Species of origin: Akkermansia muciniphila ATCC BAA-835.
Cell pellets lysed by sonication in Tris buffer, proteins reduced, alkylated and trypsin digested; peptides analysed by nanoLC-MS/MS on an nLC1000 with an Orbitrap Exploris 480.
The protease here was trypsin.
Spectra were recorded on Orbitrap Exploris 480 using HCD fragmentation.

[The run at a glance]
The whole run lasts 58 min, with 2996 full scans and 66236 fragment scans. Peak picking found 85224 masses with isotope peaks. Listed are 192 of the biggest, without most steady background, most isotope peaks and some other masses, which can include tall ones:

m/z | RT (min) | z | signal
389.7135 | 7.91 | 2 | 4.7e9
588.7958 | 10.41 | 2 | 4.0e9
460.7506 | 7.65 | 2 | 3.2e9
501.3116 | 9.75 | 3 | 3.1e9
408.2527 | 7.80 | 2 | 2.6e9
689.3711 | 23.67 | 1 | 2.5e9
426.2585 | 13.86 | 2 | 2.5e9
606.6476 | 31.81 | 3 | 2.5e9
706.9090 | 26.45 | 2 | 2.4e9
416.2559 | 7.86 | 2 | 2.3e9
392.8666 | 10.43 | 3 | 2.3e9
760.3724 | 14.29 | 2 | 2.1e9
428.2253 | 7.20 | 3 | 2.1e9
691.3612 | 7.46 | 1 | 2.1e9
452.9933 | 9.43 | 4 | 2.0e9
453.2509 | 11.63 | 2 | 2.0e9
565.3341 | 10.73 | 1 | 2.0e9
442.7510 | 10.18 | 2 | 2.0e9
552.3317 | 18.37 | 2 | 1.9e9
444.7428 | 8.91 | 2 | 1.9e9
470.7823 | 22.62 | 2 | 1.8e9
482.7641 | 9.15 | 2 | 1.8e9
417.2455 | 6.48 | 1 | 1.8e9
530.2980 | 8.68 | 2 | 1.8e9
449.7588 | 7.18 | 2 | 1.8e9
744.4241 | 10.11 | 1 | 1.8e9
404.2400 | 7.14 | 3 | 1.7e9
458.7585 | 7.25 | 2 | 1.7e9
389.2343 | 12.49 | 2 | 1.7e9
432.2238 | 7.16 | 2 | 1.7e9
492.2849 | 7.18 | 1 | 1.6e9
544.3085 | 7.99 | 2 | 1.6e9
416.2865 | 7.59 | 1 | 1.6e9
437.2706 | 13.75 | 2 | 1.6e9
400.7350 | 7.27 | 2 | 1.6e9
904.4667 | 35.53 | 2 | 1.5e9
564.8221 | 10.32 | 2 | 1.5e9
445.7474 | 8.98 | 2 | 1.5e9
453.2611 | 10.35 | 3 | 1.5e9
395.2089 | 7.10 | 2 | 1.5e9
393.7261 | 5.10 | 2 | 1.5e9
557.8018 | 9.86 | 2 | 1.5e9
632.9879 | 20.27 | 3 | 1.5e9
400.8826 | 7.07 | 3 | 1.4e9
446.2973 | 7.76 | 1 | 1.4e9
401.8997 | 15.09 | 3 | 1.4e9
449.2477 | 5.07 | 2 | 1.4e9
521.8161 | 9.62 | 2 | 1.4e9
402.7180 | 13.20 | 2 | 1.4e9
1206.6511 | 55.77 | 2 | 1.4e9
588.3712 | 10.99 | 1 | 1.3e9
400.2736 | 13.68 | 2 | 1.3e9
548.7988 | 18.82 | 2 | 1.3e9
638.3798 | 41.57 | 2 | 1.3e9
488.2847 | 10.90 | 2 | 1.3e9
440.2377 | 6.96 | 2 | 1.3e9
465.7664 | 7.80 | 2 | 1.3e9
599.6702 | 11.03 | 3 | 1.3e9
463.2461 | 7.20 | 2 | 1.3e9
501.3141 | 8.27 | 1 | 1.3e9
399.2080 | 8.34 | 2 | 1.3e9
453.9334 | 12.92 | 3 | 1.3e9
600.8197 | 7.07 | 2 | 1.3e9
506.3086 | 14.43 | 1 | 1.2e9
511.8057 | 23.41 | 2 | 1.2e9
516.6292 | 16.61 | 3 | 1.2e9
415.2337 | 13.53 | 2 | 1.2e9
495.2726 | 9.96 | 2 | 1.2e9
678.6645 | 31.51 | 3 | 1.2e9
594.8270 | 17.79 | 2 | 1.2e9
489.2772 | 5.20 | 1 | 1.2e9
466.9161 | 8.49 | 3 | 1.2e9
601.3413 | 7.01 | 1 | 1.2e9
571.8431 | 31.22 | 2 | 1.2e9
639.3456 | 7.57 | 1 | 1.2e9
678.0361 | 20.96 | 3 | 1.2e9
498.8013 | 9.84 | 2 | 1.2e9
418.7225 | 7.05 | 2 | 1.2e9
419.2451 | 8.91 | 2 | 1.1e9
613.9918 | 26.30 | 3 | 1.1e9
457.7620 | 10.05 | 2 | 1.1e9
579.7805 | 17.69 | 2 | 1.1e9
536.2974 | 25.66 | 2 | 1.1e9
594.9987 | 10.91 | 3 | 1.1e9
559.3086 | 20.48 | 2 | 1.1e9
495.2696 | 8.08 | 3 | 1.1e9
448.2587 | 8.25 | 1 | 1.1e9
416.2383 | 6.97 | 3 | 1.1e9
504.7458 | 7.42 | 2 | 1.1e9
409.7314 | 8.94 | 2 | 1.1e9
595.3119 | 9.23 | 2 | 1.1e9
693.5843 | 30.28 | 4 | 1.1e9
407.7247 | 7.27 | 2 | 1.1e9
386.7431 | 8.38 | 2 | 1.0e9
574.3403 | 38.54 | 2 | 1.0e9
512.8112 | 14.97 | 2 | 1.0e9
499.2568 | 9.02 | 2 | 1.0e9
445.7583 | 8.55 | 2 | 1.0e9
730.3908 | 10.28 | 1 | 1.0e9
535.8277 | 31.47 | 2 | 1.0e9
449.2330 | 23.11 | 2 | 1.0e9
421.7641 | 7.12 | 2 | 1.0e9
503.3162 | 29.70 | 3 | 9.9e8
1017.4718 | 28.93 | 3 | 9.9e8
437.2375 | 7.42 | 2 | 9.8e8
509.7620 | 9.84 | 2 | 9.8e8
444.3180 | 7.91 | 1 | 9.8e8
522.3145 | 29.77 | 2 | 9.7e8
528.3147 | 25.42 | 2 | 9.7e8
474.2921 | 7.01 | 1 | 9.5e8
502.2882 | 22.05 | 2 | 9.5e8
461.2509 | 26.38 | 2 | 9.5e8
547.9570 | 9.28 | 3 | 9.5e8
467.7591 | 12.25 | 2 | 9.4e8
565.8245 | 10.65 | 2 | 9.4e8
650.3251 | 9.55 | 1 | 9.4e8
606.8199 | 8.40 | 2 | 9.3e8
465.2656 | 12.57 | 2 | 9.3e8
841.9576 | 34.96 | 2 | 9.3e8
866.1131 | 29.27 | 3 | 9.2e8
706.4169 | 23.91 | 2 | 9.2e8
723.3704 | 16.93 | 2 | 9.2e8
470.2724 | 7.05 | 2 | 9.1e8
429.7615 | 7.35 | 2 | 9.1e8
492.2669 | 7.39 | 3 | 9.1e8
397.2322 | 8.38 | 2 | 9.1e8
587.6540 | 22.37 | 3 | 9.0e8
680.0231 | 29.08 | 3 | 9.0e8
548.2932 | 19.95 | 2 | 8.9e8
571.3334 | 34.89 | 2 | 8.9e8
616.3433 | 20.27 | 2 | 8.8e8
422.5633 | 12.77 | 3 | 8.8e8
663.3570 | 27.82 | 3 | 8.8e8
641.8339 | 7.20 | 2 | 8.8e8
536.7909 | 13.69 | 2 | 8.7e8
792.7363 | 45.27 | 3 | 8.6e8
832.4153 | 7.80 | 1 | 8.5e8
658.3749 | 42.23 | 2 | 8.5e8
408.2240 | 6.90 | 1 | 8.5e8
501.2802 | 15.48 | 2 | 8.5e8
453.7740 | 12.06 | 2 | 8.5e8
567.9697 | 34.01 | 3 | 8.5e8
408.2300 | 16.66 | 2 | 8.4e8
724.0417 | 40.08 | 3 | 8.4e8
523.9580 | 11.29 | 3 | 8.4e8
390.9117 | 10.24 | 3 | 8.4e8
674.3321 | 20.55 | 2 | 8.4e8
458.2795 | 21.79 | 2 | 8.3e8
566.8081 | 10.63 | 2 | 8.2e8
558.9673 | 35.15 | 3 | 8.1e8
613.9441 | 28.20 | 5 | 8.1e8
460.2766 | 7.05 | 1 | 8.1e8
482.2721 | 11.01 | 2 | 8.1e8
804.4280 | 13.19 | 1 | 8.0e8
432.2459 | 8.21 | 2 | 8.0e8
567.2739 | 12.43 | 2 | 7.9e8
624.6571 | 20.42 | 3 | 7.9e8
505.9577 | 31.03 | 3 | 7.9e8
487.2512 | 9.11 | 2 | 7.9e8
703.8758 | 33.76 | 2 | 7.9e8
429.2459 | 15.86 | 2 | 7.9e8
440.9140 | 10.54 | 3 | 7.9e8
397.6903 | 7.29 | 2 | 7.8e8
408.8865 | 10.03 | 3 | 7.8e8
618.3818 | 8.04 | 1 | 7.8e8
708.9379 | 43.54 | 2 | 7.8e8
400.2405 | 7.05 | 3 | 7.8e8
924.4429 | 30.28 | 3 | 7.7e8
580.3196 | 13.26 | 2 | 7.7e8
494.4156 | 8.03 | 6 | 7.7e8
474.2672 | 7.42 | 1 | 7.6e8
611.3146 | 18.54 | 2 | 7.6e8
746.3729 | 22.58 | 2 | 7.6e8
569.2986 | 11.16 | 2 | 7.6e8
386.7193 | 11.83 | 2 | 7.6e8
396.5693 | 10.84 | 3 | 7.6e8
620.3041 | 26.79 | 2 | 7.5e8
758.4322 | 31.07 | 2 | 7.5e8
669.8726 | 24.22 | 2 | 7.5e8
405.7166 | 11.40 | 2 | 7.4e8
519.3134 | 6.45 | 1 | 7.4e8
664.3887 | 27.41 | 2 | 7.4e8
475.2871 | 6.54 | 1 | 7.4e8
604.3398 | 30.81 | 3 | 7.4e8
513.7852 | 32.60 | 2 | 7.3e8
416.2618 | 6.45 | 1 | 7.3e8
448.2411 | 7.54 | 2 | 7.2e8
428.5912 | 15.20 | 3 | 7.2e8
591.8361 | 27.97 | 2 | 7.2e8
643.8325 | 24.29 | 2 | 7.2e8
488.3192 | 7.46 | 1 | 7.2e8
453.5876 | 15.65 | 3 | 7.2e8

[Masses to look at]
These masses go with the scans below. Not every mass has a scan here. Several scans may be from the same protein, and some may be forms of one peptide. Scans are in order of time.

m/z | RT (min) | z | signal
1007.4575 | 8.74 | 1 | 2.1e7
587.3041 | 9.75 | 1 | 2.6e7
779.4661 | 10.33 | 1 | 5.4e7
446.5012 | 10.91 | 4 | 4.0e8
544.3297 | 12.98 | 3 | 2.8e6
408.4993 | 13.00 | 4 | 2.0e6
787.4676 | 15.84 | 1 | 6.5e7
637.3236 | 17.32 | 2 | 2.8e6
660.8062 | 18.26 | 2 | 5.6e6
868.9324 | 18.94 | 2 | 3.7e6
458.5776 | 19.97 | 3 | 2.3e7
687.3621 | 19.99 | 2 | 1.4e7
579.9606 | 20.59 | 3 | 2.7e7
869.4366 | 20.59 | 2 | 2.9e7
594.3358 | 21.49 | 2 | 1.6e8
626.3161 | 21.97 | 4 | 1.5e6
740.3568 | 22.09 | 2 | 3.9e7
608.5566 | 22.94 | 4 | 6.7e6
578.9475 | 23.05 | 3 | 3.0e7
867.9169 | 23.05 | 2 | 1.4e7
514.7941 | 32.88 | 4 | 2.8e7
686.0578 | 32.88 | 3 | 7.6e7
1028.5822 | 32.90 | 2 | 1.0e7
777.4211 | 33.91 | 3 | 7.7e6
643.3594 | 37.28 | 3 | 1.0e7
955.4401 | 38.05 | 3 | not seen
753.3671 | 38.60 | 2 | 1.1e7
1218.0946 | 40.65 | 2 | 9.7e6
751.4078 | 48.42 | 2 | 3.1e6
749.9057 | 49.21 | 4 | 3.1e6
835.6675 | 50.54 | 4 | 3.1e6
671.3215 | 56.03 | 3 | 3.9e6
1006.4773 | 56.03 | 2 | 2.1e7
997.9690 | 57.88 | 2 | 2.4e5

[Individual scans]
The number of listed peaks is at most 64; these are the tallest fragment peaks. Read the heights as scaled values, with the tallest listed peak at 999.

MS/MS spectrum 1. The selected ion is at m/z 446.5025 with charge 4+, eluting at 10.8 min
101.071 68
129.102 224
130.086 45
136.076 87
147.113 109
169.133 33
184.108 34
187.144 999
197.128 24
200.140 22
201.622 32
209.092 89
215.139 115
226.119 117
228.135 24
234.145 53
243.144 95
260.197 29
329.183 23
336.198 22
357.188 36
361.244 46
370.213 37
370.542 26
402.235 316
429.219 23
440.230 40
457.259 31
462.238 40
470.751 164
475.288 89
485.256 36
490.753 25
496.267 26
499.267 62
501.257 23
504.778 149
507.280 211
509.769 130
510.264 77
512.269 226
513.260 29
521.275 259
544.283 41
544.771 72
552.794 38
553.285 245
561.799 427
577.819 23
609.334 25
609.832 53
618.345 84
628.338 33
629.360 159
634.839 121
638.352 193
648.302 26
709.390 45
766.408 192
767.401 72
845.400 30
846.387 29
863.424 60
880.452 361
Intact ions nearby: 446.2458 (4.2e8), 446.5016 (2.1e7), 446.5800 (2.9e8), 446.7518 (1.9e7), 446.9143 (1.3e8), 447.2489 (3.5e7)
Top hit: RTVDGWLSAGKPIPSAK
Match confidence: tentative
Peak labels: 129.102 -> y1-H2O | 130.086 -> y1-NH3 | 147.113 -> y1 | 200.140 -> y2-H2O | 201.622 -> y4^2 | 402.235 -> y4 | 513.260 -> b10-H2O^2 | 634.839 -> b12^2
Probably co-isolated: TINKNGAYNTLK, charge 3, m/z 446.25; its peaks: 215.139 -> b2 | 260.197 -> y2 | 329.183 -> b3 | 361.244 -> y3 | 475.288 -> y4 | 628.338 -> b6 | 638.352 -> y5 | 709.390 -> y6 | 766.408 -> y7 | 880.452 -> y8

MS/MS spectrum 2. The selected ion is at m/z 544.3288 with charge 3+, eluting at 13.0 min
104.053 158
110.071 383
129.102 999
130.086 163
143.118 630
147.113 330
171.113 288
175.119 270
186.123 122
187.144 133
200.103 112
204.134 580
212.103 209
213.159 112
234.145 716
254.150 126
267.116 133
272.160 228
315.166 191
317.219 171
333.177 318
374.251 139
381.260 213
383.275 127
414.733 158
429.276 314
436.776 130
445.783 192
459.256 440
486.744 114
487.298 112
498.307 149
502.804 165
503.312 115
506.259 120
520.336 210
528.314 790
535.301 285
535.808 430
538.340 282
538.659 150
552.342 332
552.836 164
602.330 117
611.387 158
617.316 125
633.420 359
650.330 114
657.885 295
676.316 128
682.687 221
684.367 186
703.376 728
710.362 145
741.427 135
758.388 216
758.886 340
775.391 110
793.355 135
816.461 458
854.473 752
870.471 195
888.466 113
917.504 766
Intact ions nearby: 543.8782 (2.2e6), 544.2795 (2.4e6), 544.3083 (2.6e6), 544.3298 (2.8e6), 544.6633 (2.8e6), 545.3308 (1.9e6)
Top hit: IIRHLKENVPNIGK
Match confidence: confident
Peak labels: 110.071 -> imm. H | 129.102 -> y1-H2O | 130.086 -> y1-NH3 | 147.113 -> y1 | 186.123 -> y2-H2O | 204.134 -> y2 | 317.219 -> y3 | 381.260 -> b6^2 | 383.275 -> b3 | 436.776 -> b7-H2O^2 | 445.783 -> b7^2 | 502.804 -> b8^2 | 503.312 -> b4-NH3 | 520.336 -> b4 | 528.314 -> y5 | 538.659 -> prec-NH3^3 | 552.342 -> b9^2 | 633.420 -> b5 | 657.885 -> b11^2 | 741.427 -> y7 | 870.471 -> y8
Probably co-isolated: GLTITRPDSK, charge 2, m/z 544.31; its peaks: 171.113 -> b2 | 234.145 -> y2 | 272.160 -> b3 | 602.330 -> y5 | 703.376 -> y6 | 816.461 -> y7 | 854.473 -> b8 | 917.504 -> y8

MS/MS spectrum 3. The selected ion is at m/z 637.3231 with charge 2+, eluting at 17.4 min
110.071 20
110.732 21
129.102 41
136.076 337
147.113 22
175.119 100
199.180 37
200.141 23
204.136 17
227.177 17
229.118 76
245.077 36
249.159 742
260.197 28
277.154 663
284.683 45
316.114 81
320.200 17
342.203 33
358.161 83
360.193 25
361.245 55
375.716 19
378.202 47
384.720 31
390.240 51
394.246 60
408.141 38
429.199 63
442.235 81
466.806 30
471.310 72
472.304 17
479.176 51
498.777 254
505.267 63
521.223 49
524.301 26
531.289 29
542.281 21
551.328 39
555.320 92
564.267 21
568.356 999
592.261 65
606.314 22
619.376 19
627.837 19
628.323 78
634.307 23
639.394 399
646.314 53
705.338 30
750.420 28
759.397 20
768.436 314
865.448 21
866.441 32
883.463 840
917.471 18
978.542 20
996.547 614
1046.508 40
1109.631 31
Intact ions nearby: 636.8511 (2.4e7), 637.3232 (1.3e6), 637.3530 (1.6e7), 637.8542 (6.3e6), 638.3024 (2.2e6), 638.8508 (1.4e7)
Top hit: QVEGTIN(deam)GIGER
Match confidence: tentative
Peak labels: 175.119 -> y1 | 200.141 -> a2 | 531.289 -> y5 | 628.323 -> b6 | 646.314 -> y6 | 759.397 -> y7 | 917.471 -> y9 | 1046.508 -> y10

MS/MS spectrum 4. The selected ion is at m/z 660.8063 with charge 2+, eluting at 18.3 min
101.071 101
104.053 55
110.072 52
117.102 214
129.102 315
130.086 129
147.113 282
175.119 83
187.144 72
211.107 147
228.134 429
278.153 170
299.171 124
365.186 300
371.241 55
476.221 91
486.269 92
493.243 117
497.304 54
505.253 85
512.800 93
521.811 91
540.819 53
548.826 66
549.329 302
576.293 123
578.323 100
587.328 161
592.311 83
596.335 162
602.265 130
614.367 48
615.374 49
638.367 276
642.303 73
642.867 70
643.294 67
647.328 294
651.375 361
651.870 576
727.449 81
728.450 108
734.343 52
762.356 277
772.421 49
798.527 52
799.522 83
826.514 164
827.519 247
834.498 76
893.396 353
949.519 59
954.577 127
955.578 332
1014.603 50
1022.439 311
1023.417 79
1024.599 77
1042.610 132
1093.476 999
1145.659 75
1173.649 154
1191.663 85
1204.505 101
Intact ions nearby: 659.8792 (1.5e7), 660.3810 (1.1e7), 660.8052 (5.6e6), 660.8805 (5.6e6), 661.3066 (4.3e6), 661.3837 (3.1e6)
Top hit: VQAEMDAAMQAR
Match confidence: confident
Peak labels: 101.071 -> imm. Q | 104.053 -> imm. M | 175.119 -> y1 | 211.107 -> b2-NH3 | 228.134 -> b2 | 299.171 -> b3 | 505.253 -> y4 | 576.293 -> y5 | 602.265 -> y11-H2O^2 | 647.328 -> y6 | 762.356 -> y7 | 893.396 -> y8 | 1022.439 -> y9 | 1093.476 -> y10 | 1204.505 -> y11-NH3
Probably co-isolated: TLRDKLVQSMK, charge 2, m/z 659.88; its peaks: 147.113 -> y1 | 278.153 -> y2 | 365.186 -> y3 | 371.241 -> b3 | 486.269 -> b4 | 493.243 -> y4 | 592.311 -> y5 | 727.449 -> b6 | 826.514 -> b7 | 954.577 -> b8

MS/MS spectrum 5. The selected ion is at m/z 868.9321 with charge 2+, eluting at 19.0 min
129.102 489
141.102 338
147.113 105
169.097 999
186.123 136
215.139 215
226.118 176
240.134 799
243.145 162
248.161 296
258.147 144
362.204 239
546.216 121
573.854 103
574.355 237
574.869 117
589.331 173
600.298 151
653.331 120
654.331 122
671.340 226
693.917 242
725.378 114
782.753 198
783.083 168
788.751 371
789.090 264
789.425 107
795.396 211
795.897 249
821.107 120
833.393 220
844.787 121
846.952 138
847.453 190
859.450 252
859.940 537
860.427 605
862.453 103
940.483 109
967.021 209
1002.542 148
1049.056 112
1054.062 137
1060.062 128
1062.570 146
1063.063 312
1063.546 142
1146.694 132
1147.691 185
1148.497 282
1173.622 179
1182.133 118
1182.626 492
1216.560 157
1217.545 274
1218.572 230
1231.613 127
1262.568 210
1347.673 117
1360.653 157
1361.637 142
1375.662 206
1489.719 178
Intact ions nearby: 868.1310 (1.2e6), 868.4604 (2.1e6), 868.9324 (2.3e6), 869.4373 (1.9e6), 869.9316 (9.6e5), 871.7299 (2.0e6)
Top hit: TRAGQFGDVTDNINTK
Match confidence: fairly confident
Peak labels: 129.102 -> y1-H2O | 147.113 -> y1 | 248.161 -> y2 | 362.204 -> y3 | 589.331 -> y5 | 833.393 -> b8 | 860.427 -> prec-NH3^2 | 1262.568 -> b12 | 1347.673 -> a13 | 1375.662 -> b13 | 1489.719 -> b14

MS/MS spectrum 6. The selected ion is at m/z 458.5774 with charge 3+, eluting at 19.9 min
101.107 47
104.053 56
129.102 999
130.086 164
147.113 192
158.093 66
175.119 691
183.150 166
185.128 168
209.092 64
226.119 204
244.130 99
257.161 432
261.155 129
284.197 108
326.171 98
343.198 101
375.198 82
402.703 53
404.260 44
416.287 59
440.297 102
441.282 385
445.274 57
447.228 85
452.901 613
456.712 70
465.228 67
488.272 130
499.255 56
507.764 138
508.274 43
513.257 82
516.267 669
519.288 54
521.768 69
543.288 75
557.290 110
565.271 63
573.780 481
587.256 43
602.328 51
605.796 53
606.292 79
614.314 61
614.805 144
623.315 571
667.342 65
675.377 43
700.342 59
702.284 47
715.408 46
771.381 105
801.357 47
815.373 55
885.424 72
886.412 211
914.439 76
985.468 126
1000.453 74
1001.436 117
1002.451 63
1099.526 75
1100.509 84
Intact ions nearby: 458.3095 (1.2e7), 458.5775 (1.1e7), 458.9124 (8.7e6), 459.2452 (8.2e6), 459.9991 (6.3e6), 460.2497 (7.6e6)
Top hit: KVDWRDELANK
Match confidence: confident
Peak labels: 101.107 -> a1 | 129.102 -> y1-H2O | 130.086 -> y1-NH3 | 147.113 -> y1 | 185.128 -> LA internal | 244.130 -> y2-NH3 | 261.155 -> y2 | 326.171 -> b3-NH3 | 343.198 -> b3 | 445.274 -> y4 | 452.901 -> prec-NH3^3 | 456.712 -> b7-NH3^2 | 465.228 -> b7^2 | 513.257 -> b8-NH3^2 | 516.267 -> y8^2 | 521.768 -> b8^2 | 557.290 -> b9^2 | 565.271 -> y9-NH3^2 | 573.780 -> y9^2 | 587.256 -> WRDE internal | 605.796 -> b10-NH3^2 | 606.292 -> b10-NH3^2 13C | 614.314 -> b10^2 | 614.805 -> y10-NH3^2 | 623.315 -> y10^2

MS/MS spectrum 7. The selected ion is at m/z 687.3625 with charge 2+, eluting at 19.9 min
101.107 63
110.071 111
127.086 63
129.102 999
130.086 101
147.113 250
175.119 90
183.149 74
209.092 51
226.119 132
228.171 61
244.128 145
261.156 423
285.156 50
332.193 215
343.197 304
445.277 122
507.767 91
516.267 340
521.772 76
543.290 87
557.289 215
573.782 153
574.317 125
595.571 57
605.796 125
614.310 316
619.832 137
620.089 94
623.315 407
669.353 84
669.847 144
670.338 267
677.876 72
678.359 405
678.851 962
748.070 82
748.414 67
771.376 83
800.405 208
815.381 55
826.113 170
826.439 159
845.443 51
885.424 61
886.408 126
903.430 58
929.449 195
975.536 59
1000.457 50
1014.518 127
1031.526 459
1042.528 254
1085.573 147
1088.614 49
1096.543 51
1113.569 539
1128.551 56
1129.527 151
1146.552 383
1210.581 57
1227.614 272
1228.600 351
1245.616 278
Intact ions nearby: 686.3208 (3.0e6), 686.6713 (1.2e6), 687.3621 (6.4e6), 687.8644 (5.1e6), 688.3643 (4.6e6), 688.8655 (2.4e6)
The same neutral mass as scan 6, in a different charge state and at about the same time. Recurring here: scan 6's b9^2, b10^2, y1, y2, y4, y8^2, y9^2 and y10^2.
Top hit: KVDWRDELANK
Match confidence: confident
Peak labels: 101.107 -> a1 | 129.102 -> y1-H2O | 130.086 -> y1-NH3 | 147.113 -> y1 | 228.171 -> b2 | 244.128 -> y2-NH3 | 261.156 -> y2 | 332.193 -> y3 | 343.197 -> b3 | 445.277 -> y4 | 516.267 -> y8^2 | 521.772 -> b8^2 | 557.289 -> b9^2 | 573.782 -> y9^2 | 574.317 -> y5 | 605.796 -> b10-NH3^2 | 614.310 -> b10^2 | 623.315 -> y10^2 | 678.359 -> prec-H2O^2 | 678.851 -> prec-NH3^2 | 800.405 -> b6 | 845.443 -> y7 | 929.449 -> b7 | 1031.526 -> y8 | 1042.528 -> b8 | 1085.573 -> a9 | 1096.543 -> b9-NH3 | 1113.569 -> b9 | 1128.551 -> y9-H2O | 1129.527 -> y9-NH3 | 1146.552 -> y9 | 1210.581 -> b10-NH3 | 1227.614 -> b10 | 1228.600 -> y10-NH3 | 1245.616 -> y10

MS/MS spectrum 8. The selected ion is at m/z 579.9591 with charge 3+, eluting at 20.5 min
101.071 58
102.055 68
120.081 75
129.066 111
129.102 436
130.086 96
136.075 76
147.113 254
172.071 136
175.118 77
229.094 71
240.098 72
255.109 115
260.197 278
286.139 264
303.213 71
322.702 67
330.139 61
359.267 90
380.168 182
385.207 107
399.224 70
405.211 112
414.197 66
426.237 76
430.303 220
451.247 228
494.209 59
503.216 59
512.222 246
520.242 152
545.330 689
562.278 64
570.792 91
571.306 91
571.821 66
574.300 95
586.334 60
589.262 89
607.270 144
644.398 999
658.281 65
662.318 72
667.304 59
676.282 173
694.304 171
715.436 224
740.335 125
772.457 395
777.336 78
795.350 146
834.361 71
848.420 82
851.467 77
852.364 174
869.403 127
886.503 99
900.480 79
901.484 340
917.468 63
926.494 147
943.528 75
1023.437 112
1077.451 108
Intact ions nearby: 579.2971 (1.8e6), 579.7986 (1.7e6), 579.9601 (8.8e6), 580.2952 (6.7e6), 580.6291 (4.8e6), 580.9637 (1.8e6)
Top hit: KFEDSSTGNGAVDAVIK
Match confidence: confident
Peak labels: 101.071 -> GA-CO internal | 102.055 -> imm. E | 120.081 -> imm. F | 129.066 -> GA internal | 129.102 -> y1-H2O | 130.086 -> y1-NH3 | 147.113 -> y1 | 172.071 -> GN internal | 229.094 -> GNG internal | 260.197 -> y2 | 286.139 -> AVD internal | 322.702 -> y6^2 | 330.139 -> TGNG internal | 359.267 -> y3 | 385.207 -> VDAV internal | 399.224 -> DAVI internal | 405.211 -> b3 | 430.303 -> y4 | 503.216 -> b4-NH3 | 512.222 -> b10^2 | 520.242 -> b4 | 545.330 -> y5 | 589.262 -> b5-H2O | 607.270 -> b5 | 644.398 -> y6 | 694.304 -> b6 | 715.436 -> y7 | 772.457 -> y8 | 777.336 -> b7-H2O | 795.350 -> b7 | 834.361 -> b8-H2O | 886.503 -> y9 | 926.494 -> y10-NH3 | 943.528 -> y10 | 1023.437 -> b10 | 1077.451 -> b11-NH3

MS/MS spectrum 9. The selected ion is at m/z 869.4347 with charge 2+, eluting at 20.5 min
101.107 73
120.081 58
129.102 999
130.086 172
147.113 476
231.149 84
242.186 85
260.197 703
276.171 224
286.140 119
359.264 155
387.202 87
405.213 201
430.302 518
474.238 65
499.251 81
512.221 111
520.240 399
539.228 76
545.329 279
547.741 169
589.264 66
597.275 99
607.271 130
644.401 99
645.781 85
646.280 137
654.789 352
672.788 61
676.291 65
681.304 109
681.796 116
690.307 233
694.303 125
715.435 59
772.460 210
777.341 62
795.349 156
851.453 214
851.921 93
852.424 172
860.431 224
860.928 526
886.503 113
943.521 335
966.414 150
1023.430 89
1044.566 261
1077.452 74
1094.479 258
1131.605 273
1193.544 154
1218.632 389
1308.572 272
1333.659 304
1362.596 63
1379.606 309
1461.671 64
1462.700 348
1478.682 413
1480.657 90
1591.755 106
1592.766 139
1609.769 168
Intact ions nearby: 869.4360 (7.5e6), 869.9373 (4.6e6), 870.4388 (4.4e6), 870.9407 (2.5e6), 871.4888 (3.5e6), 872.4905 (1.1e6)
Same neutral mass as scan 8, in a different charge state and at about the same time. Shared peaks include scan 8's y3, y4, y5, y6, y7, y8, y9 and y10.
Top hit: KFEDSSTGNGAVDAVIK
Match confidence: confident
Peak labels: 101.107 -> a1 | 120.081 -> imm. F | 129.102 -> y1-H2O | 130.086 -> y1-NH3 | 147.113 -> y1 | 242.186 -> y2-H2O | 260.197 -> y2 | 276.171 -> b2 | 286.140 -> AVD internal | 359.264 -> y3 | 387.202 -> b3-H2O | 405.213 -> b3 | 430.302 -> y4 | 512.221 -> b10^2 | 520.240 -> b4 | 539.228 -> b11-NH3^2 | 545.329 -> y5 | 547.741 -> b11^2 | 589.264 -> b5-H2O | 597.275 -> b12^2 | 607.271 -> b5 | 644.401 -> y6 | 645.781 -> b13-H2O^2 | 646.280 -> b13-NH3^2 | 654.789 -> b13^2 | 676.291 -> b6-H2O | 681.304 -> b14-H2O^2 | 681.796 -> b14-NH3^2 | 690.307 -> b14^2 | 694.303 -> b6 | 715.435 -> y7 | 772.460 -> y8 | 777.341 -> b7-H2O | 795.349 -> b7 | 860.431 -> prec-H2O^2 | 860.928 -> prec-NH3^2 | 886.503 -> y9 | 943.521 -> y10 | 966.414 -> b9 | 1023.430 -> b10 | 1044.566 -> y11 | 1077.452 -> b11-NH3 | 1094.479 -> b11 | 1131.605 -> y12 | 1193.544 -> b12 | 1218.632 -> y13 | 1308.572 -> b13 | 1333.659 -> y14 | 1379.606 -> b14 | 1462.700 -> y15 | 1478.682 -> b15 | 1591.755 -> b16 | 1592.766 -> b16 13C | 1609.769 -> y16

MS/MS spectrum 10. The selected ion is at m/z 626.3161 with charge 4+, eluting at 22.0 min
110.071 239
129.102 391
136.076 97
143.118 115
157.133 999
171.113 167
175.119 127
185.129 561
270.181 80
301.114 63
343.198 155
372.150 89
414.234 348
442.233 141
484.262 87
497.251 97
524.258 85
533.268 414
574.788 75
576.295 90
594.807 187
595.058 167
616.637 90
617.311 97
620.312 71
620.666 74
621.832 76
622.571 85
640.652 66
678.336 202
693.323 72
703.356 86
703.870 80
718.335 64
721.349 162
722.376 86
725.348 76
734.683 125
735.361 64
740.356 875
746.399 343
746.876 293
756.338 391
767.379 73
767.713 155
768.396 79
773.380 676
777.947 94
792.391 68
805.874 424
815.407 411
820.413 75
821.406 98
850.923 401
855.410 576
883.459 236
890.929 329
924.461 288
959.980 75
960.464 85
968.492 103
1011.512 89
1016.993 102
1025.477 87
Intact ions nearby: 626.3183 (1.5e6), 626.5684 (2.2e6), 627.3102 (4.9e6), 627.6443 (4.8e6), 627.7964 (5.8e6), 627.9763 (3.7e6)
Top hit: AIVGENAFAHSSGIHQHGILNC(pam)R
Match confidence: leaning
Peak labels: 110.071 -> imm. H | 143.118 -> GI-CO internal | 157.133 -> a2 | 171.113 -> GI internal | 175.119 -> y1 | 185.129 -> b2 | 270.181 -> IVG internal | 301.114 -> GEN internal | 372.150 -> GENA internal | 442.233 -> y7^2 | 574.788 -> y9^2 | 576.295 -> y4 | 616.637 -> y16^3 | 678.336 -> y18^3 | 703.356 -> y12^2 | 721.349 -> y19^3 | 740.356 -> y20^3 | 746.399 -> y6 | 746.876 -> y13^2 | 773.380 -> y21^3 | 815.407 -> y14^2 | 850.923 -> y15^2 | 883.459 -> y7 | 924.461 -> y16^2 | 959.980 -> y17^2 | 1011.512 -> y8 | 1016.993 -> y18^2

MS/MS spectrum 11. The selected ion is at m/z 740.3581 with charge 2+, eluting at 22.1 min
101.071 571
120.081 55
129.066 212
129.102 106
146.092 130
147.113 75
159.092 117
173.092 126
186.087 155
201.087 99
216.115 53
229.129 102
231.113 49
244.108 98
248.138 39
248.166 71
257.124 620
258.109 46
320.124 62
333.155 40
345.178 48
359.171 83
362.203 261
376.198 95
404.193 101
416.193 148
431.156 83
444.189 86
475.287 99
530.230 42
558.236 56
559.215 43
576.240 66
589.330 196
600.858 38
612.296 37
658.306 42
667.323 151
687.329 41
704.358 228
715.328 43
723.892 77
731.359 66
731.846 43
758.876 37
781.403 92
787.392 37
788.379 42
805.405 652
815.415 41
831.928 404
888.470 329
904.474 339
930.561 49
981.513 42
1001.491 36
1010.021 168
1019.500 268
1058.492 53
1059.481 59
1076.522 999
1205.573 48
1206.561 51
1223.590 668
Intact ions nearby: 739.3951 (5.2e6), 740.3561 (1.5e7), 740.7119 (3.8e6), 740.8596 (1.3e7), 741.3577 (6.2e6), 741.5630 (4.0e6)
Against scan 5, this peptide measures about 257.15 Da lighter. Recurring here: scan 5's y1, y3 and y5. Moved by the same mass: scan 5's b8 to 576.240 (b6 here).
Top hit: AGQFGDVTDNINTK
Match confidence: confident
Peak labels: 101.071 -> a2 | 120.081 -> imm. F | 129.066 -> b2 | 129.102 -> y1-H2O | 147.113 -> y1 | 186.087 -> GQ internal | 229.129 -> a3 | 257.124 -> b3 | 320.124 -> FGD internal | 333.155 -> GQF internal | 345.178 -> y3-NH3 | 362.203 -> y3 | 376.198 -> a4 | 404.193 -> b4 | 444.189 -> b5-NH3 | 475.287 -> y4 | 558.236 -> b6-H2O | 559.215 -> b6-NH3 | 576.240 -> b6 | 589.330 -> y5 | 612.296 -> y11^2 | 667.323 -> y12-H2O^2 | 687.329 -> y6-NH3 | 704.358 -> y6 | 731.359 -> prec-H2O^2 | 731.846 -> prec-NH3^2 | 787.392 -> y7-H2O | 788.379 -> y7-NH3 | 805.405 -> y7 | 904.474 -> y8 | 1001.491 -> y9-H2O | 1019.500 -> y9 | 1076.522 -> y10 | 1205.573 -> y11-H2O | 1206.561 -> y11-NH3 | 1223.590 -> y11

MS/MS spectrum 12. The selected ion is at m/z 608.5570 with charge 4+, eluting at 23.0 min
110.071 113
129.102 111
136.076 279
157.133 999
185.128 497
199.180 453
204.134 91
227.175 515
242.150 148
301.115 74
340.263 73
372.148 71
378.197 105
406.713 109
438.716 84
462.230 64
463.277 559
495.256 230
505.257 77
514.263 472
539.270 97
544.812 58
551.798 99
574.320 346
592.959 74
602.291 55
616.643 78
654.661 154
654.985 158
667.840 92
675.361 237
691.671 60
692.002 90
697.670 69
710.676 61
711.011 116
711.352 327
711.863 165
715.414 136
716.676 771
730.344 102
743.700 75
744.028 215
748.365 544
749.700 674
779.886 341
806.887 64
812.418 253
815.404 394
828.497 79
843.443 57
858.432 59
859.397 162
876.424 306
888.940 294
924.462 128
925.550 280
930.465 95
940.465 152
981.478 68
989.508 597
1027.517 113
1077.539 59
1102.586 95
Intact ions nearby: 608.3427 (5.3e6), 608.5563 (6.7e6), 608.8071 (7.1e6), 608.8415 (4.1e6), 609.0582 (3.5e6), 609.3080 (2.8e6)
Top hit: AIVGENAFAHSSGIHQHGILNCR
Match confidence: confident
Peak labels: 110.071 -> imm. H | 157.133 -> a2 | 185.128 -> b2 | 199.180 -> IL-CO internal | 227.175 -> IL internal | 301.115 -> GEN internal | 372.148 -> GENA internal | 406.713 -> y7^2 | 462.230 -> y8-NH3^2 | 505.257 -> y4 | 539.270 -> y9^2 | 592.959 -> y16^3 | 616.643 -> y17^3 | 654.661 -> y18^3 | 667.840 -> y12^2 | 675.361 -> y6 | 697.670 -> y19^3 | 711.352 -> y13^2 | 716.676 -> y20^3 | 749.700 -> y21^3 | 779.886 -> y14^2 | 806.887 -> y15-NH3^2 | 812.418 -> y7 | 815.404 -> y15^2 | 888.940 -> y16^2 | 924.462 -> y17^2 | 940.465 -> y8 | 981.478 -> y18^2 | 1077.539 -> y9

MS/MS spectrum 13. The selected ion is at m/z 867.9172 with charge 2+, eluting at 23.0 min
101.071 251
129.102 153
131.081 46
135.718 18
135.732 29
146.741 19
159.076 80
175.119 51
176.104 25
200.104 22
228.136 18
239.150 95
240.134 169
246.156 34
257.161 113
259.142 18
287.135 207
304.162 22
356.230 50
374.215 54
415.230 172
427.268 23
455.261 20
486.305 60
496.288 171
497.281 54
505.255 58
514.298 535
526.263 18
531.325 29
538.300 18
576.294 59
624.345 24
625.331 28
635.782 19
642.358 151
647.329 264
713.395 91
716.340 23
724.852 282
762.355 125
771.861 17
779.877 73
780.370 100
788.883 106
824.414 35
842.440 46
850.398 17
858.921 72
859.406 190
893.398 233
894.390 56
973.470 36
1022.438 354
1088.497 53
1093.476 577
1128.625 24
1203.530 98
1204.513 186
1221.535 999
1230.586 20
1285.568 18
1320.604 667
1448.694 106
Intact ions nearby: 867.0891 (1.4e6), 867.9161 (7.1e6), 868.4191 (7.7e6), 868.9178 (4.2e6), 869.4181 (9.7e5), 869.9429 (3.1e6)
Relative to scan 4, this peptide measures about 414.22 Da heavier. The peaks in common include scan 4's y1, y4, y5, y6, y7, y8, y9 and y10. Moved by the same mass: that scan's b2 to 642.358 (b6 here), b3 to 713.395 (b7 here).
Top hit: SAQKVQAEMDAAMQAR
Match confidence: confident
Peak labels: 101.071 -> imm. Q | 131.081 -> a2 | 159.076 -> b2 | 175.119 -> y1 | 200.104 -> AQ internal | 228.136 -> VQ internal | 246.156 -> y2 | 257.161 -> QK internal | 259.142 -> a3 | 287.135 -> b3 | 356.230 -> QKV internal | 374.215 -> y3 | 415.230 -> b4 | 427.268 -> AQKV internal | 486.305 -> a5 | 496.288 -> b5-H2O | 505.255 -> y4 | 514.298 -> b5 | 576.294 -> y5 | 624.345 -> b6-H2O | 625.331 -> b6-NH3 | 642.358 -> b6 | 647.329 -> y6 | 713.395 -> b7 | 716.340 -> y13-NH3^2 | 724.852 -> y13^2 | 762.355 -> y7 | 771.861 -> b15-H2O^2 | 779.877 -> y14-H2O^2 | 780.370 -> y14-NH3^2 | 788.883 -> y14^2 | 842.440 -> b8 | 859.406 -> prec-NH3^2 | 893.398 -> y8 | 973.470 -> b9 | 1022.438 -> y9 | 1088.497 -> b10 | 1093.476 -> y10 | 1203.530 -> y11-H2O | 1204.513 -> y11-NH3 | 1221.535 -> y11 | 1230.586 -> b12 | 1320.604 -> y12 | 1448.694 -> y13

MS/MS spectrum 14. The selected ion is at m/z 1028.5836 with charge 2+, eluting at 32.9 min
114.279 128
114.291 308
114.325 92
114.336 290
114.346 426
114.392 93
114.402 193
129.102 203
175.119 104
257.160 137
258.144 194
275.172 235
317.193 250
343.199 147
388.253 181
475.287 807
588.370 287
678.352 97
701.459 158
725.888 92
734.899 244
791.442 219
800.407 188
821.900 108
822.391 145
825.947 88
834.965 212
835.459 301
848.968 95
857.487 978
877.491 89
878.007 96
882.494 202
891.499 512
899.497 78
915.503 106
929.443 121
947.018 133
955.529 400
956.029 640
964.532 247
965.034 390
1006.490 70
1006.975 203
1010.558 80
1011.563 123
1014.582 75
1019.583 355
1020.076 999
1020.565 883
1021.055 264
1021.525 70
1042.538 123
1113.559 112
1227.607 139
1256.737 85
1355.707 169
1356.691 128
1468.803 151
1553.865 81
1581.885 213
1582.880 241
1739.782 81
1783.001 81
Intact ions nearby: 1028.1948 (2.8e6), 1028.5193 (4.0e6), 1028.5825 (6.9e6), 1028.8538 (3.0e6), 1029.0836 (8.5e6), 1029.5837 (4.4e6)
Against scan 7, this peptide measures about 682.44 Da heavier. The peaks in common include scan 7's b3, b6, b7, b8, b9 and b10. Shifted by that mass, divided by the ion's charge: that scan's b10^2 to 955.529 (b16^2 here), y5 to 1256.737 (y11 here), y8^2 to 857.487 (y14^2 here), y10^2 to 964.532 (y16^2 here).
Top hit: KVDWRDELANKLISIQK
Match confidence: confident
Peak labels: 129.102 -> y1-H2O | 257.160 -> y2-H2O | 258.144 -> y2-NH3 | 275.172 -> y2 | 343.199 -> b3 | 388.253 -> y3 | 475.287 -> y4 | 588.370 -> y5 | 678.352 -> b11^2 | 701.459 -> y6 | 725.888 -> b12-H2O^2 | 734.899 -> b12^2 | 791.442 -> b13^2 | 800.407 -> b6 | 825.947 -> b14-H2O^2 | 834.965 -> b14^2 | 835.459 -> b14^2 13C | 848.968 -> y14-NH3^2 | 857.487 -> y14^2 | 882.494 -> b15-H2O^2 | 891.499 -> b15^2 | 929.443 -> b7 | 947.018 -> b16-NH3^2 | 955.529 -> b16^2 | 956.029 -> y16-NH3^2 | 964.532 -> y16^2 | 965.034 -> y16^2 13C | 1019.583 -> prec-H2O^2 | 1020.076 -> prec-NH3^2 | 1042.538 -> b8 | 1113.559 -> b9 | 1227.607 -> b10 | 1256.737 -> y11 | 1355.707 -> b11 | 1468.803 -> b12 | 1581.885 -> b13 | 1582.880 -> b13 13C

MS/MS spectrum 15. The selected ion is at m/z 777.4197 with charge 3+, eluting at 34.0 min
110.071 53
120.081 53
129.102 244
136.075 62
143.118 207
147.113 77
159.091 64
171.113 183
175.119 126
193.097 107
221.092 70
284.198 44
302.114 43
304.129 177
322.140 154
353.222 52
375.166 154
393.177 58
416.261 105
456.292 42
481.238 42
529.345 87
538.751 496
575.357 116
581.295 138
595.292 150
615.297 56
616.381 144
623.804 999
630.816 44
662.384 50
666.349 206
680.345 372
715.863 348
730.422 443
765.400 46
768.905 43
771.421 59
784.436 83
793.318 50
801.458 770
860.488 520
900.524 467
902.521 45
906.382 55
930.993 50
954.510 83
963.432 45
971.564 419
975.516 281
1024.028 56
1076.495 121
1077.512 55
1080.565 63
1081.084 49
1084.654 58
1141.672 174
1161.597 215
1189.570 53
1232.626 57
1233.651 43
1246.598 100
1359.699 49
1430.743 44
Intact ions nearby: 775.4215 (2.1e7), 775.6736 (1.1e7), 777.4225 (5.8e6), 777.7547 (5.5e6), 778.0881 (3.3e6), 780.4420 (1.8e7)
Top hit: AVISVHCHNDLGLAVANSLAAVR
Match confidence: confident
Peak labels: 110.071 -> imm. H | 143.118 -> a2 | 171.113 -> b2 | 175.119 -> y1 | 284.198 -> b3 | 353.222 -> b4-H2O | 416.261 -> y4 | 481.238 -> b9^2 | 529.345 -> y5 | 538.751 -> b10^2 | 595.292 -> b11^2 | 615.297 -> b12-NH3^2 | 616.381 -> y6 | 623.804 -> b12^2 | 680.345 -> b13^2 | 715.863 -> b14^2 | 730.422 -> y7 | 765.400 -> b15^2 | 771.421 -> prec-H2O^3 | 784.436 -> y8-NH3 | 801.458 -> y8 | 900.524 -> y9 | 971.564 -> y10 | 1024.028 -> y20^2 | 1076.495 -> b10 | 1080.565 -> y21^2 | 1084.654 -> y11 | 1141.672 -> y12 | 1189.570 -> b11 | 1246.598 -> b12
Probably co-isolated: GYTAWDPTSPAFIK, charge 2, m/z 777.38; its peaks: 147.113 -> y1 | 221.092 -> b2 | 322.140 -> b3 | 393.177 -> b4 | 575.357 -> y5 | 662.384 -> y6 | 860.488 -> y8 | 975.516 -> y9 | 1161.597 -> y10 | 1232.626 -> y11

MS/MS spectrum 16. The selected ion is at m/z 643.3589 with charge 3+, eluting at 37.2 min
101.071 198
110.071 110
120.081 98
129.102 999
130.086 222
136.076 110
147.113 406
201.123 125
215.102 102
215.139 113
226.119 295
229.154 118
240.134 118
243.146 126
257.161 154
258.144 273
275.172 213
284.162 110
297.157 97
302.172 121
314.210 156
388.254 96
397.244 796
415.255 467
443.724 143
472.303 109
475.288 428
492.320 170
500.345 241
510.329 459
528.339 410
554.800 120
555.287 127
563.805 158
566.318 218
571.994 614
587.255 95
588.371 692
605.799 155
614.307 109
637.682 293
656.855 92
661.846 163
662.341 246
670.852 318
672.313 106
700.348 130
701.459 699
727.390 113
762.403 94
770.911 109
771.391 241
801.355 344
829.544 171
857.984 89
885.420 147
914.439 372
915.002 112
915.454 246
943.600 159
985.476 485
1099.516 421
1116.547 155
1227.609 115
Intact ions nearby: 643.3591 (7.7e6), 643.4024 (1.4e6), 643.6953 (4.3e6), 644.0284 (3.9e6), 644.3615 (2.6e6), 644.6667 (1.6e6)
Relative to scan 14, this peptide measures about 128.10 Da lighter. Recurring here: that scan's y2, y3, y4, y5 and y6. Shifted by that mass: that scan's b3 to 215.102 (b2 here), b6 to 672.313 (b5 here), b7 to 801.355 (b6 here), b8 to 914.439 (b7 here), b9 to 985.476 (b8 here).
Top hit: VDWRDELANKLISIQK
Match confidence: confident
Peak labels: 101.071 -> imm. Q | 129.102 -> y1-H2O | 130.086 -> y1-NH3 | 147.113 -> y1 | 201.123 -> IS internal | 215.102 -> b2 | 243.146 -> NK internal | 257.161 -> y2-H2O | 258.144 -> y2-NH3 | 275.172 -> y2 | 314.210 -> LIS internal | 388.254 -> y3 | 472.303 -> y8^2 | 475.288 -> y4 | 571.994 -> y14^3 | 587.255 -> WRDE internal | 588.371 -> y5 | 605.799 -> b10-NH3^2 | 614.307 -> b10^2 | 637.682 -> prec-NH3^3 | 661.846 -> b11-H2O^2 | 662.341 -> b11-NH3^2 | 670.852 -> b11^2 | 672.313 -> b5 | 701.459 -> y6 | 727.390 -> b12^2 | 762.403 -> b13-NH3^2 | 770.911 -> b13^2 | 801.355 -> b6 | 829.544 -> y7 | 914.439 -> b7 | 915.002 -> y15^2 | 943.600 -> y8 | 985.476 -> b8 | 1099.516 -> b9 | 1227.609 -> b10

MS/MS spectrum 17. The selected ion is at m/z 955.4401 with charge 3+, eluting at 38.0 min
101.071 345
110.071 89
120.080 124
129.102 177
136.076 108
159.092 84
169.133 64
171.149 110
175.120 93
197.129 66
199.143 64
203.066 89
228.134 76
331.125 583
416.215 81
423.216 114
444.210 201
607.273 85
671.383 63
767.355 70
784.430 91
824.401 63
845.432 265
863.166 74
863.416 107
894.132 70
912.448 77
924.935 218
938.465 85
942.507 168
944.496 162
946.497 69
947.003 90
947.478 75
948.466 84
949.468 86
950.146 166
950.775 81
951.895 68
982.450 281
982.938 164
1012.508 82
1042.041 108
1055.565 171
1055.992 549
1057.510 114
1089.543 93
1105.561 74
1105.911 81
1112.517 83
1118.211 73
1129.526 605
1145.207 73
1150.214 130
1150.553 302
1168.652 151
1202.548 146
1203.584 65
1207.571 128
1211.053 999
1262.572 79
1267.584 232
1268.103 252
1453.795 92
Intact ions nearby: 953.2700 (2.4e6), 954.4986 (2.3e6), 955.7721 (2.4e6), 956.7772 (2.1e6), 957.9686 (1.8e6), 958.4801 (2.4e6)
Top hit: SDQIYFFDTTLRDGEQCPGASMNLR
Match confidence: fairly confident
Peak labels: 101.071 -> imm. Q | 120.080 -> imm. F | 136.076 -> imm. Y | 175.120 -> y1 | 203.066 -> b2 | 228.134 -> NL internal | 331.125 -> b3 | 416.215 -> a4 | 423.216 -> y8^2 | 444.210 -> b4 | 607.273 -> b5 | 767.355 -> y14^2 | 845.432 -> y8 | 924.935 -> y17^2 | 982.450 -> y18^2 | 1055.992 -> y19^2 | 1129.526 -> y20^2 | 1202.548 -> y21-NH3^2 | 1211.053 -> y21^2 | 1262.572 -> y12 | 1267.584 -> y22^2

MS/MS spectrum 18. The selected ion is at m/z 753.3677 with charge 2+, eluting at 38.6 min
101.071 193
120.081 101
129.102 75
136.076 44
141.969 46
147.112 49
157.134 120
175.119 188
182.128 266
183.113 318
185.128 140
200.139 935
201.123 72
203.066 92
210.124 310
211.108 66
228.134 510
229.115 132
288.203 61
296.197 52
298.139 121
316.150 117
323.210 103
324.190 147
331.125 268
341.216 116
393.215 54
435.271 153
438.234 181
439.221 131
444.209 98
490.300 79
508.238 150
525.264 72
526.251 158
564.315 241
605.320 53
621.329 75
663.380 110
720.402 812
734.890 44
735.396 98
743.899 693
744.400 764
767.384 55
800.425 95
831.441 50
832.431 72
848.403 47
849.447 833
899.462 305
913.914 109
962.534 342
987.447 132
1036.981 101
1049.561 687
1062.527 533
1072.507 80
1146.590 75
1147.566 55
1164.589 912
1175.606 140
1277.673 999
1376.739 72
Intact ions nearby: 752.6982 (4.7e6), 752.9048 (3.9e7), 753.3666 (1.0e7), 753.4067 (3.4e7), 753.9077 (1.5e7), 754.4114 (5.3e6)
Compared with scan 17, the neutral mass is about 1358.58 Da lighter. Recurring here: scan 17's b2, b3, b4 and y1.
Top hit: SDQIYFFDTTLR
Match confidence: fairly confident
Peak labels: 101.071 -> imm. Q | 120.081 -> imm. F | 136.076 -> imm. Y | 175.119 -> y1 | 203.066 -> b2 | 288.203 -> y2 | 331.125 -> b3 | 444.209 -> b4 | 490.300 -> y4 | 605.320 -> y5 | 899.462 -> y7 | 1062.527 -> y8 | 1175.606 -> y9

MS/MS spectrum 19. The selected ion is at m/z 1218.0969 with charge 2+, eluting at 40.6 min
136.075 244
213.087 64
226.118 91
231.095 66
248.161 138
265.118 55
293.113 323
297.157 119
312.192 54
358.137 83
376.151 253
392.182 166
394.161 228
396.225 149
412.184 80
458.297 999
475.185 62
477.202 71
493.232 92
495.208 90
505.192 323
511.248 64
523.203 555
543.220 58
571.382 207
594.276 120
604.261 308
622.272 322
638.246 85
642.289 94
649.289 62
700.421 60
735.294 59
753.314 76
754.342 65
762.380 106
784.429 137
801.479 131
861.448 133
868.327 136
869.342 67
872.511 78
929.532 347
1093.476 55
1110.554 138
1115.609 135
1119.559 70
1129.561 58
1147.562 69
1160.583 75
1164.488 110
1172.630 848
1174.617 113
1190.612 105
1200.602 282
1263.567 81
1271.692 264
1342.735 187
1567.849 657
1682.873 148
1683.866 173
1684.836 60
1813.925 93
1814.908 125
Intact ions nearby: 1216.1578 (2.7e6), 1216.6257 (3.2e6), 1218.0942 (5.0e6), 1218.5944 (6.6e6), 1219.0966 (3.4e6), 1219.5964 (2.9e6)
Top hit: ETYEVMDPQAVGWGATELPLTK
Match confidence: confident
Peak labels: 136.075 -> imm. Y | 213.087 -> b2-H2O | 226.118 -> PQ internal | 231.095 -> b2 | 248.161 -> y2 | 265.118 -> TY internal | 293.113 -> YE internal | 297.157 -> PQA internal | 312.192 -> PLT internal | 376.151 -> b3-H2O | 392.182 -> YEV internal | 394.161 -> b3 | 396.225 -> PQAV internal | 412.184 -> DPQA internal | 458.297 -> y4 | 475.185 -> EVMD internal | 493.232 -> TYEV internal | 495.208 -> a4 | 505.192 -> b4-H2O | 523.203 -> b4 | 571.382 -> y5 | 594.276 -> a5 | 604.261 -> b5-H2O | 622.272 -> b5 | 700.421 -> y6 | 735.294 -> b6-H2O | 753.314 -> b6 | 784.429 -> y15^2 | 801.479 -> y7 | 872.511 -> y8 | 929.532 -> y9 | 1115.609 -> y10 | 1164.488 -> b10 | 1172.630 -> y11 | 1263.567 -> b11 | 1271.692 -> y12 | 1342.735 -> y13 | 1567.849 -> y15 | 1682.873 -> y16 | 1683.866 -> y16 13C | 1813.925 -> y17

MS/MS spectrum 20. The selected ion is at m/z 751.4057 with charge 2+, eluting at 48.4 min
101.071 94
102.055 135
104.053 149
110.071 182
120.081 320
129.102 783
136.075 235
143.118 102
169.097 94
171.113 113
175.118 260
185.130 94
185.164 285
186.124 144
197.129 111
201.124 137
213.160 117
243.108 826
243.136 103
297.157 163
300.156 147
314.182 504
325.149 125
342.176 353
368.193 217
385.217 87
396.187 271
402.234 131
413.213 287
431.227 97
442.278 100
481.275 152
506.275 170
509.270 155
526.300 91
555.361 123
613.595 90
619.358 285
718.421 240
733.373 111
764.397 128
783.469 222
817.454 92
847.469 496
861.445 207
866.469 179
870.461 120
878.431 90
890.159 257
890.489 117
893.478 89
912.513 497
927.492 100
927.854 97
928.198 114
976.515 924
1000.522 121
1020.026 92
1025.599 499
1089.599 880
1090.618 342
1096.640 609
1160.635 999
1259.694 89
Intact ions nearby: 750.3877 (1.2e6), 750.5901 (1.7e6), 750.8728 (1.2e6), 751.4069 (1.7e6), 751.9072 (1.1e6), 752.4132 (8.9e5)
Top hit: AGNVALEEVIM(ox)ALR
Match confidence: confident
Peak labels: 101.071 -> a2 | 102.055 -> imm. E | 104.053 -> imm. M | 143.118 -> VA-CO internal | 171.113 -> VA internal | 175.118 -> y1 | 185.130 -> AL internal | 185.164 -> VI-CO internal | 213.160 -> VI internal | 243.108 -> b3 | 314.182 -> a4 | 325.149 -> b4-NH3 | 342.176 -> b4 | 385.217 -> a5 | 396.187 -> b5-NH3 | 413.213 -> b5 | 442.278 -> y4-CH4SO | 506.275 -> y4 | 509.270 -> b6-NH3 | 526.300 -> b6 | 555.361 -> y5-CH4SO | 619.358 -> y5 | 718.421 -> y6 | 783.469 -> y7-CH4SO | 847.469 -> y7 | 912.513 -> y8-CH4SO | 976.515 -> y8 | 1025.599 -> y9-CH4SO | 1089.599 -> y9 | 1096.640 -> y10-CH4SO | 1160.635 -> y10 | 1259.694 -> y11

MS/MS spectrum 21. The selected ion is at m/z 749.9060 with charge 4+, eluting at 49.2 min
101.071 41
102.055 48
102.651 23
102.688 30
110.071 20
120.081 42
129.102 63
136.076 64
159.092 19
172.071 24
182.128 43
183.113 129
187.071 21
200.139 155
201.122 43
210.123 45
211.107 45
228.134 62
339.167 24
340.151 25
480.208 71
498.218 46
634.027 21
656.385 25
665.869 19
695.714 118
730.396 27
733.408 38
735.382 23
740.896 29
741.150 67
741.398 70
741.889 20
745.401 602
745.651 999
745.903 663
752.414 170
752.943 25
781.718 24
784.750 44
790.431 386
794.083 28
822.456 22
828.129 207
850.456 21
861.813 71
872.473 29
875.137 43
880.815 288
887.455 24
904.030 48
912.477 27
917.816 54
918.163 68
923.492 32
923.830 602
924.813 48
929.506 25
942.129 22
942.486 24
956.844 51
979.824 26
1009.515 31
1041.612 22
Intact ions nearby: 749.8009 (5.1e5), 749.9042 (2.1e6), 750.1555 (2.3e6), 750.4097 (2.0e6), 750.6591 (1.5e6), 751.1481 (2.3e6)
Top hit: QVEGTINGIGERAGNVALEEVIMALRTR
Match confidence: fairly confident
Peak labels: 101.071 -> a1 | 102.055 -> imm. E | 172.071 -> NG internal | 187.071 -> EG internal | 200.139 -> a2 | 210.123 -> b2-H2O | 211.107 -> b2-NH3 | 228.134 -> b2 | 339.167 -> b3-H2O | 340.151 -> b3-NH3 | 498.218 -> b5-NH3 | 695.714 -> y19^3 | 730.396 -> y6-NH3 | 733.408 -> y20^3 | 745.401 -> prec-H2O^4 | 745.651 -> prec-NH3^4 | 745.903 -> prec-NH3^4 13C | 752.414 -> y21^3 | 790.431 -> y22^3 | 828.129 -> y23^3 | 861.813 -> y24^3 | 880.815 -> y25^3 | 912.477 -> b9 | 923.830 -> y26^3 | 956.844 -> y27^3

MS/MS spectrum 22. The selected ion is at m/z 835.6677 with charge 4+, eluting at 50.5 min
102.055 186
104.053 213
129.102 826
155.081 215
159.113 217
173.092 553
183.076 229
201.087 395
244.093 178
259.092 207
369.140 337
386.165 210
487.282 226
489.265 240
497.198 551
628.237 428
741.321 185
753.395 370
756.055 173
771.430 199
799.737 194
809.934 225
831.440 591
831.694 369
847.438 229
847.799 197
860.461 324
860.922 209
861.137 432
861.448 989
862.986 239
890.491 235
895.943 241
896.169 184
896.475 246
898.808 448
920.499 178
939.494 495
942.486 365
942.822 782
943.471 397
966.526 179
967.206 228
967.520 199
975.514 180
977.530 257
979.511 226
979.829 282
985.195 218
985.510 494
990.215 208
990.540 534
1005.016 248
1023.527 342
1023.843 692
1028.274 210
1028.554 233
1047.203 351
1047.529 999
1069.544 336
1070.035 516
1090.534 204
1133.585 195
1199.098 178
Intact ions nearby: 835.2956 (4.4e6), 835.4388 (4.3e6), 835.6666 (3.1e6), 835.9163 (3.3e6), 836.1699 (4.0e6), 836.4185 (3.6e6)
Top hit: EAADQMLALMKEMSATLSTVKDKATADAAAEK
Match confidence: fairly confident
Peak labels: 102.055 -> a1 | 104.053 -> imm. M | 129.102 -> y1-H2O | 173.092 -> a2 | 183.076 -> b2-H2O | 201.087 -> b2 | 369.140 -> b4-H2O | 386.165 -> AADQ internal | 489.265 -> y5 | 497.198 -> b5-H2O | 628.237 -> b6-H2O | 741.321 -> b7-H2O | 753.395 -> y15^2 | 756.055 -> y22^3 | 799.737 -> y23^3 | 809.934 -> y16^2 | 860.461 -> y17^2 | 898.808 -> y26^3 | 939.494 -> y19^2 | 942.486 -> y27^3 | 942.822 -> y27^3 13C | 943.471 -> b9 | 975.514 -> y10 | 1005.016 -> y20^2 | 1023.527 -> y29^3 | 1047.203 -> y30^3 | 1047.529 -> y30^3 13C | 1069.544 -> y21^2 | 1090.534 -> y11 | 1133.585 -> y22^2 | 1199.098 -> y23^2

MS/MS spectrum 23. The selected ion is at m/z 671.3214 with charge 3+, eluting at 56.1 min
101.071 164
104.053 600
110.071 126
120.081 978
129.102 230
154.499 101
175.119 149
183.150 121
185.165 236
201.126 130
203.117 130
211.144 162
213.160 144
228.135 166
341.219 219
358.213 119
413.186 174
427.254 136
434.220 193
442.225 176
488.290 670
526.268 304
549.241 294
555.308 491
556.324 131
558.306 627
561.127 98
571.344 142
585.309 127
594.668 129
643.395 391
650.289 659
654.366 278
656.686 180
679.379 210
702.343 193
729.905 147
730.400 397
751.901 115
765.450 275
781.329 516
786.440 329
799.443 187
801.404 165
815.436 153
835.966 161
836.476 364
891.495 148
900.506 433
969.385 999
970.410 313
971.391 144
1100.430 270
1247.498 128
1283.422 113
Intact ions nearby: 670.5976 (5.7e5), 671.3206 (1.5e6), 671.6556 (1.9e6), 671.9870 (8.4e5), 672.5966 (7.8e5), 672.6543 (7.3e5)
Top hit: QAELLPIFMGMMTDMQR
Match confidence: confident
Peak labels: 101.071 -> a1 | 104.053 -> imm. M | 120.081 -> imm. F | 175.119 -> y1 | 358.213 -> PIF internal | 427.254 -> AELL internal | 434.220 -> y3 | 442.225 -> b4 | 549.241 -> y4 | 555.308 -> b5 | 650.289 -> y5 | 765.450 -> b7 | 781.329 -> y6 | 969.385 -> y8 | 1100.430 -> y9 | 1247.498 -> y10

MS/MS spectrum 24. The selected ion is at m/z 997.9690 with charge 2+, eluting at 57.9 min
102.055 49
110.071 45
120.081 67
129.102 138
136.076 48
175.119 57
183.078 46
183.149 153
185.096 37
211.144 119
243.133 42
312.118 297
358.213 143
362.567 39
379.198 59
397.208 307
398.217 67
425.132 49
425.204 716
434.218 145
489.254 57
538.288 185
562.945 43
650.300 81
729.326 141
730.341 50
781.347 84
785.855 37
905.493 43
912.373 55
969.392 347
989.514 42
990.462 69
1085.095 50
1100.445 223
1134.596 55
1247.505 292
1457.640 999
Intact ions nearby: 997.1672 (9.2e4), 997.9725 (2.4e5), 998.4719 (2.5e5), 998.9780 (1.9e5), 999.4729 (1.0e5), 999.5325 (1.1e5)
Against scan 23, this peptide measures about 17.02 Da lighter. Recurring here: that scan's y1, y3, y5, y8, y9 and y10. Shifted by that mass: scan 23's b4 to 425.204, b5 to 538.288.
Top hit: (pyro)-QAELLPIFMGMMTDMQR
Match confidence: confident
Peak labels: 102.055 -> imm. E | 120.081 -> imm. F | 175.119 -> y1 | 183.078 -> b2 | 183.149 -> LP-CO internal | 211.144 -> LP internal | 243.133 -> EL internal | 312.118 -> b3 | 358.213 -> PIF internal | 397.208 -> a4 | 425.204 -> b4 | 434.218 -> y3 | 489.254 -> PIFM internal | 538.288 -> b5 | 650.300 -> y5 | 729.326 -> y12^2 | 912.373 -> y7 | 969.392 -> y8 | 1100.445 -> y9 | 1247.505 -> y10 | 1457.640 -> y12

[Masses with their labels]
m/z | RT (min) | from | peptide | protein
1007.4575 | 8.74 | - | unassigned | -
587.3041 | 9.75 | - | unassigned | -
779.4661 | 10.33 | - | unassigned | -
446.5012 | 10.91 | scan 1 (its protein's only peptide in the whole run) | RTVDGWLSAGKPIPSAK (only a guess) | Peptidase S24/S26A/S26B/S26C domain-containing protein (A0A2N8HBV9), if the peptide is right (rests on one peptide)
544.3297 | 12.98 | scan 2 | IIRHLKENVPNIGK | leuA
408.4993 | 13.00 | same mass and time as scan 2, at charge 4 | IIRHLKENVPNIGK | leuA
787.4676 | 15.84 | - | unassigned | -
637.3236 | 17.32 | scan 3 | QVEGTIN(deam)GIGER (only a guess) | leuA, if the peptide is right
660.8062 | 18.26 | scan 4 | VQAEMDAAMQAR | Mucin-associated surface protein (MASP) (B2UQG4)
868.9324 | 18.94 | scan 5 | TRAGQFGDVTDNINTK | leuA
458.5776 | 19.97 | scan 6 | KVDWRDELANK | Cycloartenol synthase-like protein (B2UNZ3)
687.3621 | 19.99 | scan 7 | KVDWRDELANK | Cycloartenol synthase-like protein (B2UNZ3)
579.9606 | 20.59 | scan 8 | KFEDSSTGNGAVDAVIK | leuA
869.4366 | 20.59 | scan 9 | KFEDSSTGNGAVDAVIK | leuA
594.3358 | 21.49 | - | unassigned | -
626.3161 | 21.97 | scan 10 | AIVGENAFAHSSGIHQHGILNC(pam)R (uncertain) | leuA, if the peptide is right
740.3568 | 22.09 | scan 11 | AGQFGDVTDNINTK | leuA
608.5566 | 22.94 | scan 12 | AIVGENAFAHSSGIHQHGILNCR | leuA
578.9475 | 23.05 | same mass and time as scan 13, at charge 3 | SAQKVQAEMDAAMQAR | Mucin-associated surface protein (MASP) (B2UQG4)
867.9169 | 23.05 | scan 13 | SAQKVQAEMDAAMQAR | Mucin-associated surface protein (MASP) (B2UQG4)
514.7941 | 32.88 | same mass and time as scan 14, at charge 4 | KVDWRDELANKLISIQK | Cycloartenol synthase-like protein (B2UNZ3)
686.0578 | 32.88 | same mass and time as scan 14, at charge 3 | KVDWRDELANKLISIQK | Cycloartenol synthase-like protein (B2UNZ3)
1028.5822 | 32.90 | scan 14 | KVDWRDELANKLISIQK | Cycloartenol synthase-like protein (B2UNZ3)
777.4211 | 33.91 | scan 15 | AVISVHCHNDLGLAVANSLAAVR | leuA
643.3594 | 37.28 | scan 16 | VDWRDELANKLISIQK | Cycloartenol synthase-like protein (B2UNZ3)
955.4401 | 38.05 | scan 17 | SDQIYFFDTTLRDGEQCPGASMNLR | leuA
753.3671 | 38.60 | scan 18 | SDQIYFFDTTLR | leuA
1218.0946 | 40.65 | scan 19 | ETYEVMDPQAVGWGATELPLTK | leuA
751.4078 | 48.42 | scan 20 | AGNVALEEVIM(ox)ALR | leuA
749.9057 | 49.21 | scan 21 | QVEGTINGIGERAGNVALEEVIMALRTR | leuA
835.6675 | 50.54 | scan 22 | EAADQMLALMKEMSATLSTVKDKATADAAAEK | Mucin-associated surface protein (MASP) (B2UQG4)
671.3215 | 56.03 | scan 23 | QAELLPIFMGMMTDMQR | Mucin-associated surface protein (MASP) (B2UQG4)
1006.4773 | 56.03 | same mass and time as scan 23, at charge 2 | QAELLPIFMGMMTDMQR | Mucin-associated surface protein (MASP) (B2UQG4)
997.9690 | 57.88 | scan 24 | (pyro)-QAELLPIFMGMMTDMQR | Mucin-associated surface protein (MASP) (B2UQG4)

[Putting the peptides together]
- Scans 2, 5, 8, 9, 11, 12, 15, 17, 18, 19, 20 and 21: 11 peptides of 2-isopropylmalate synthase (leuA, B2ULC1). These scans cover residues 2-26, 184-220, 225-266, 288-332 and 419-435 of its 518 residues. Scans 3 and 10 may belong here too.
- Scans 4, 13, 22, 23 and 24: 4 peptides of Mucin-associated surface protein (MASP) (Amuc_0866, B2UQG4). These scans cover residues 59-90 and 104-136 of its 191 residues.
- Scans 6, 7, 14 and 16: 3 peptides of Cycloartenol synthase-like protein (Amuc_0525, B2UNZ3). These scans cover residues 339-355 of its 392 residues.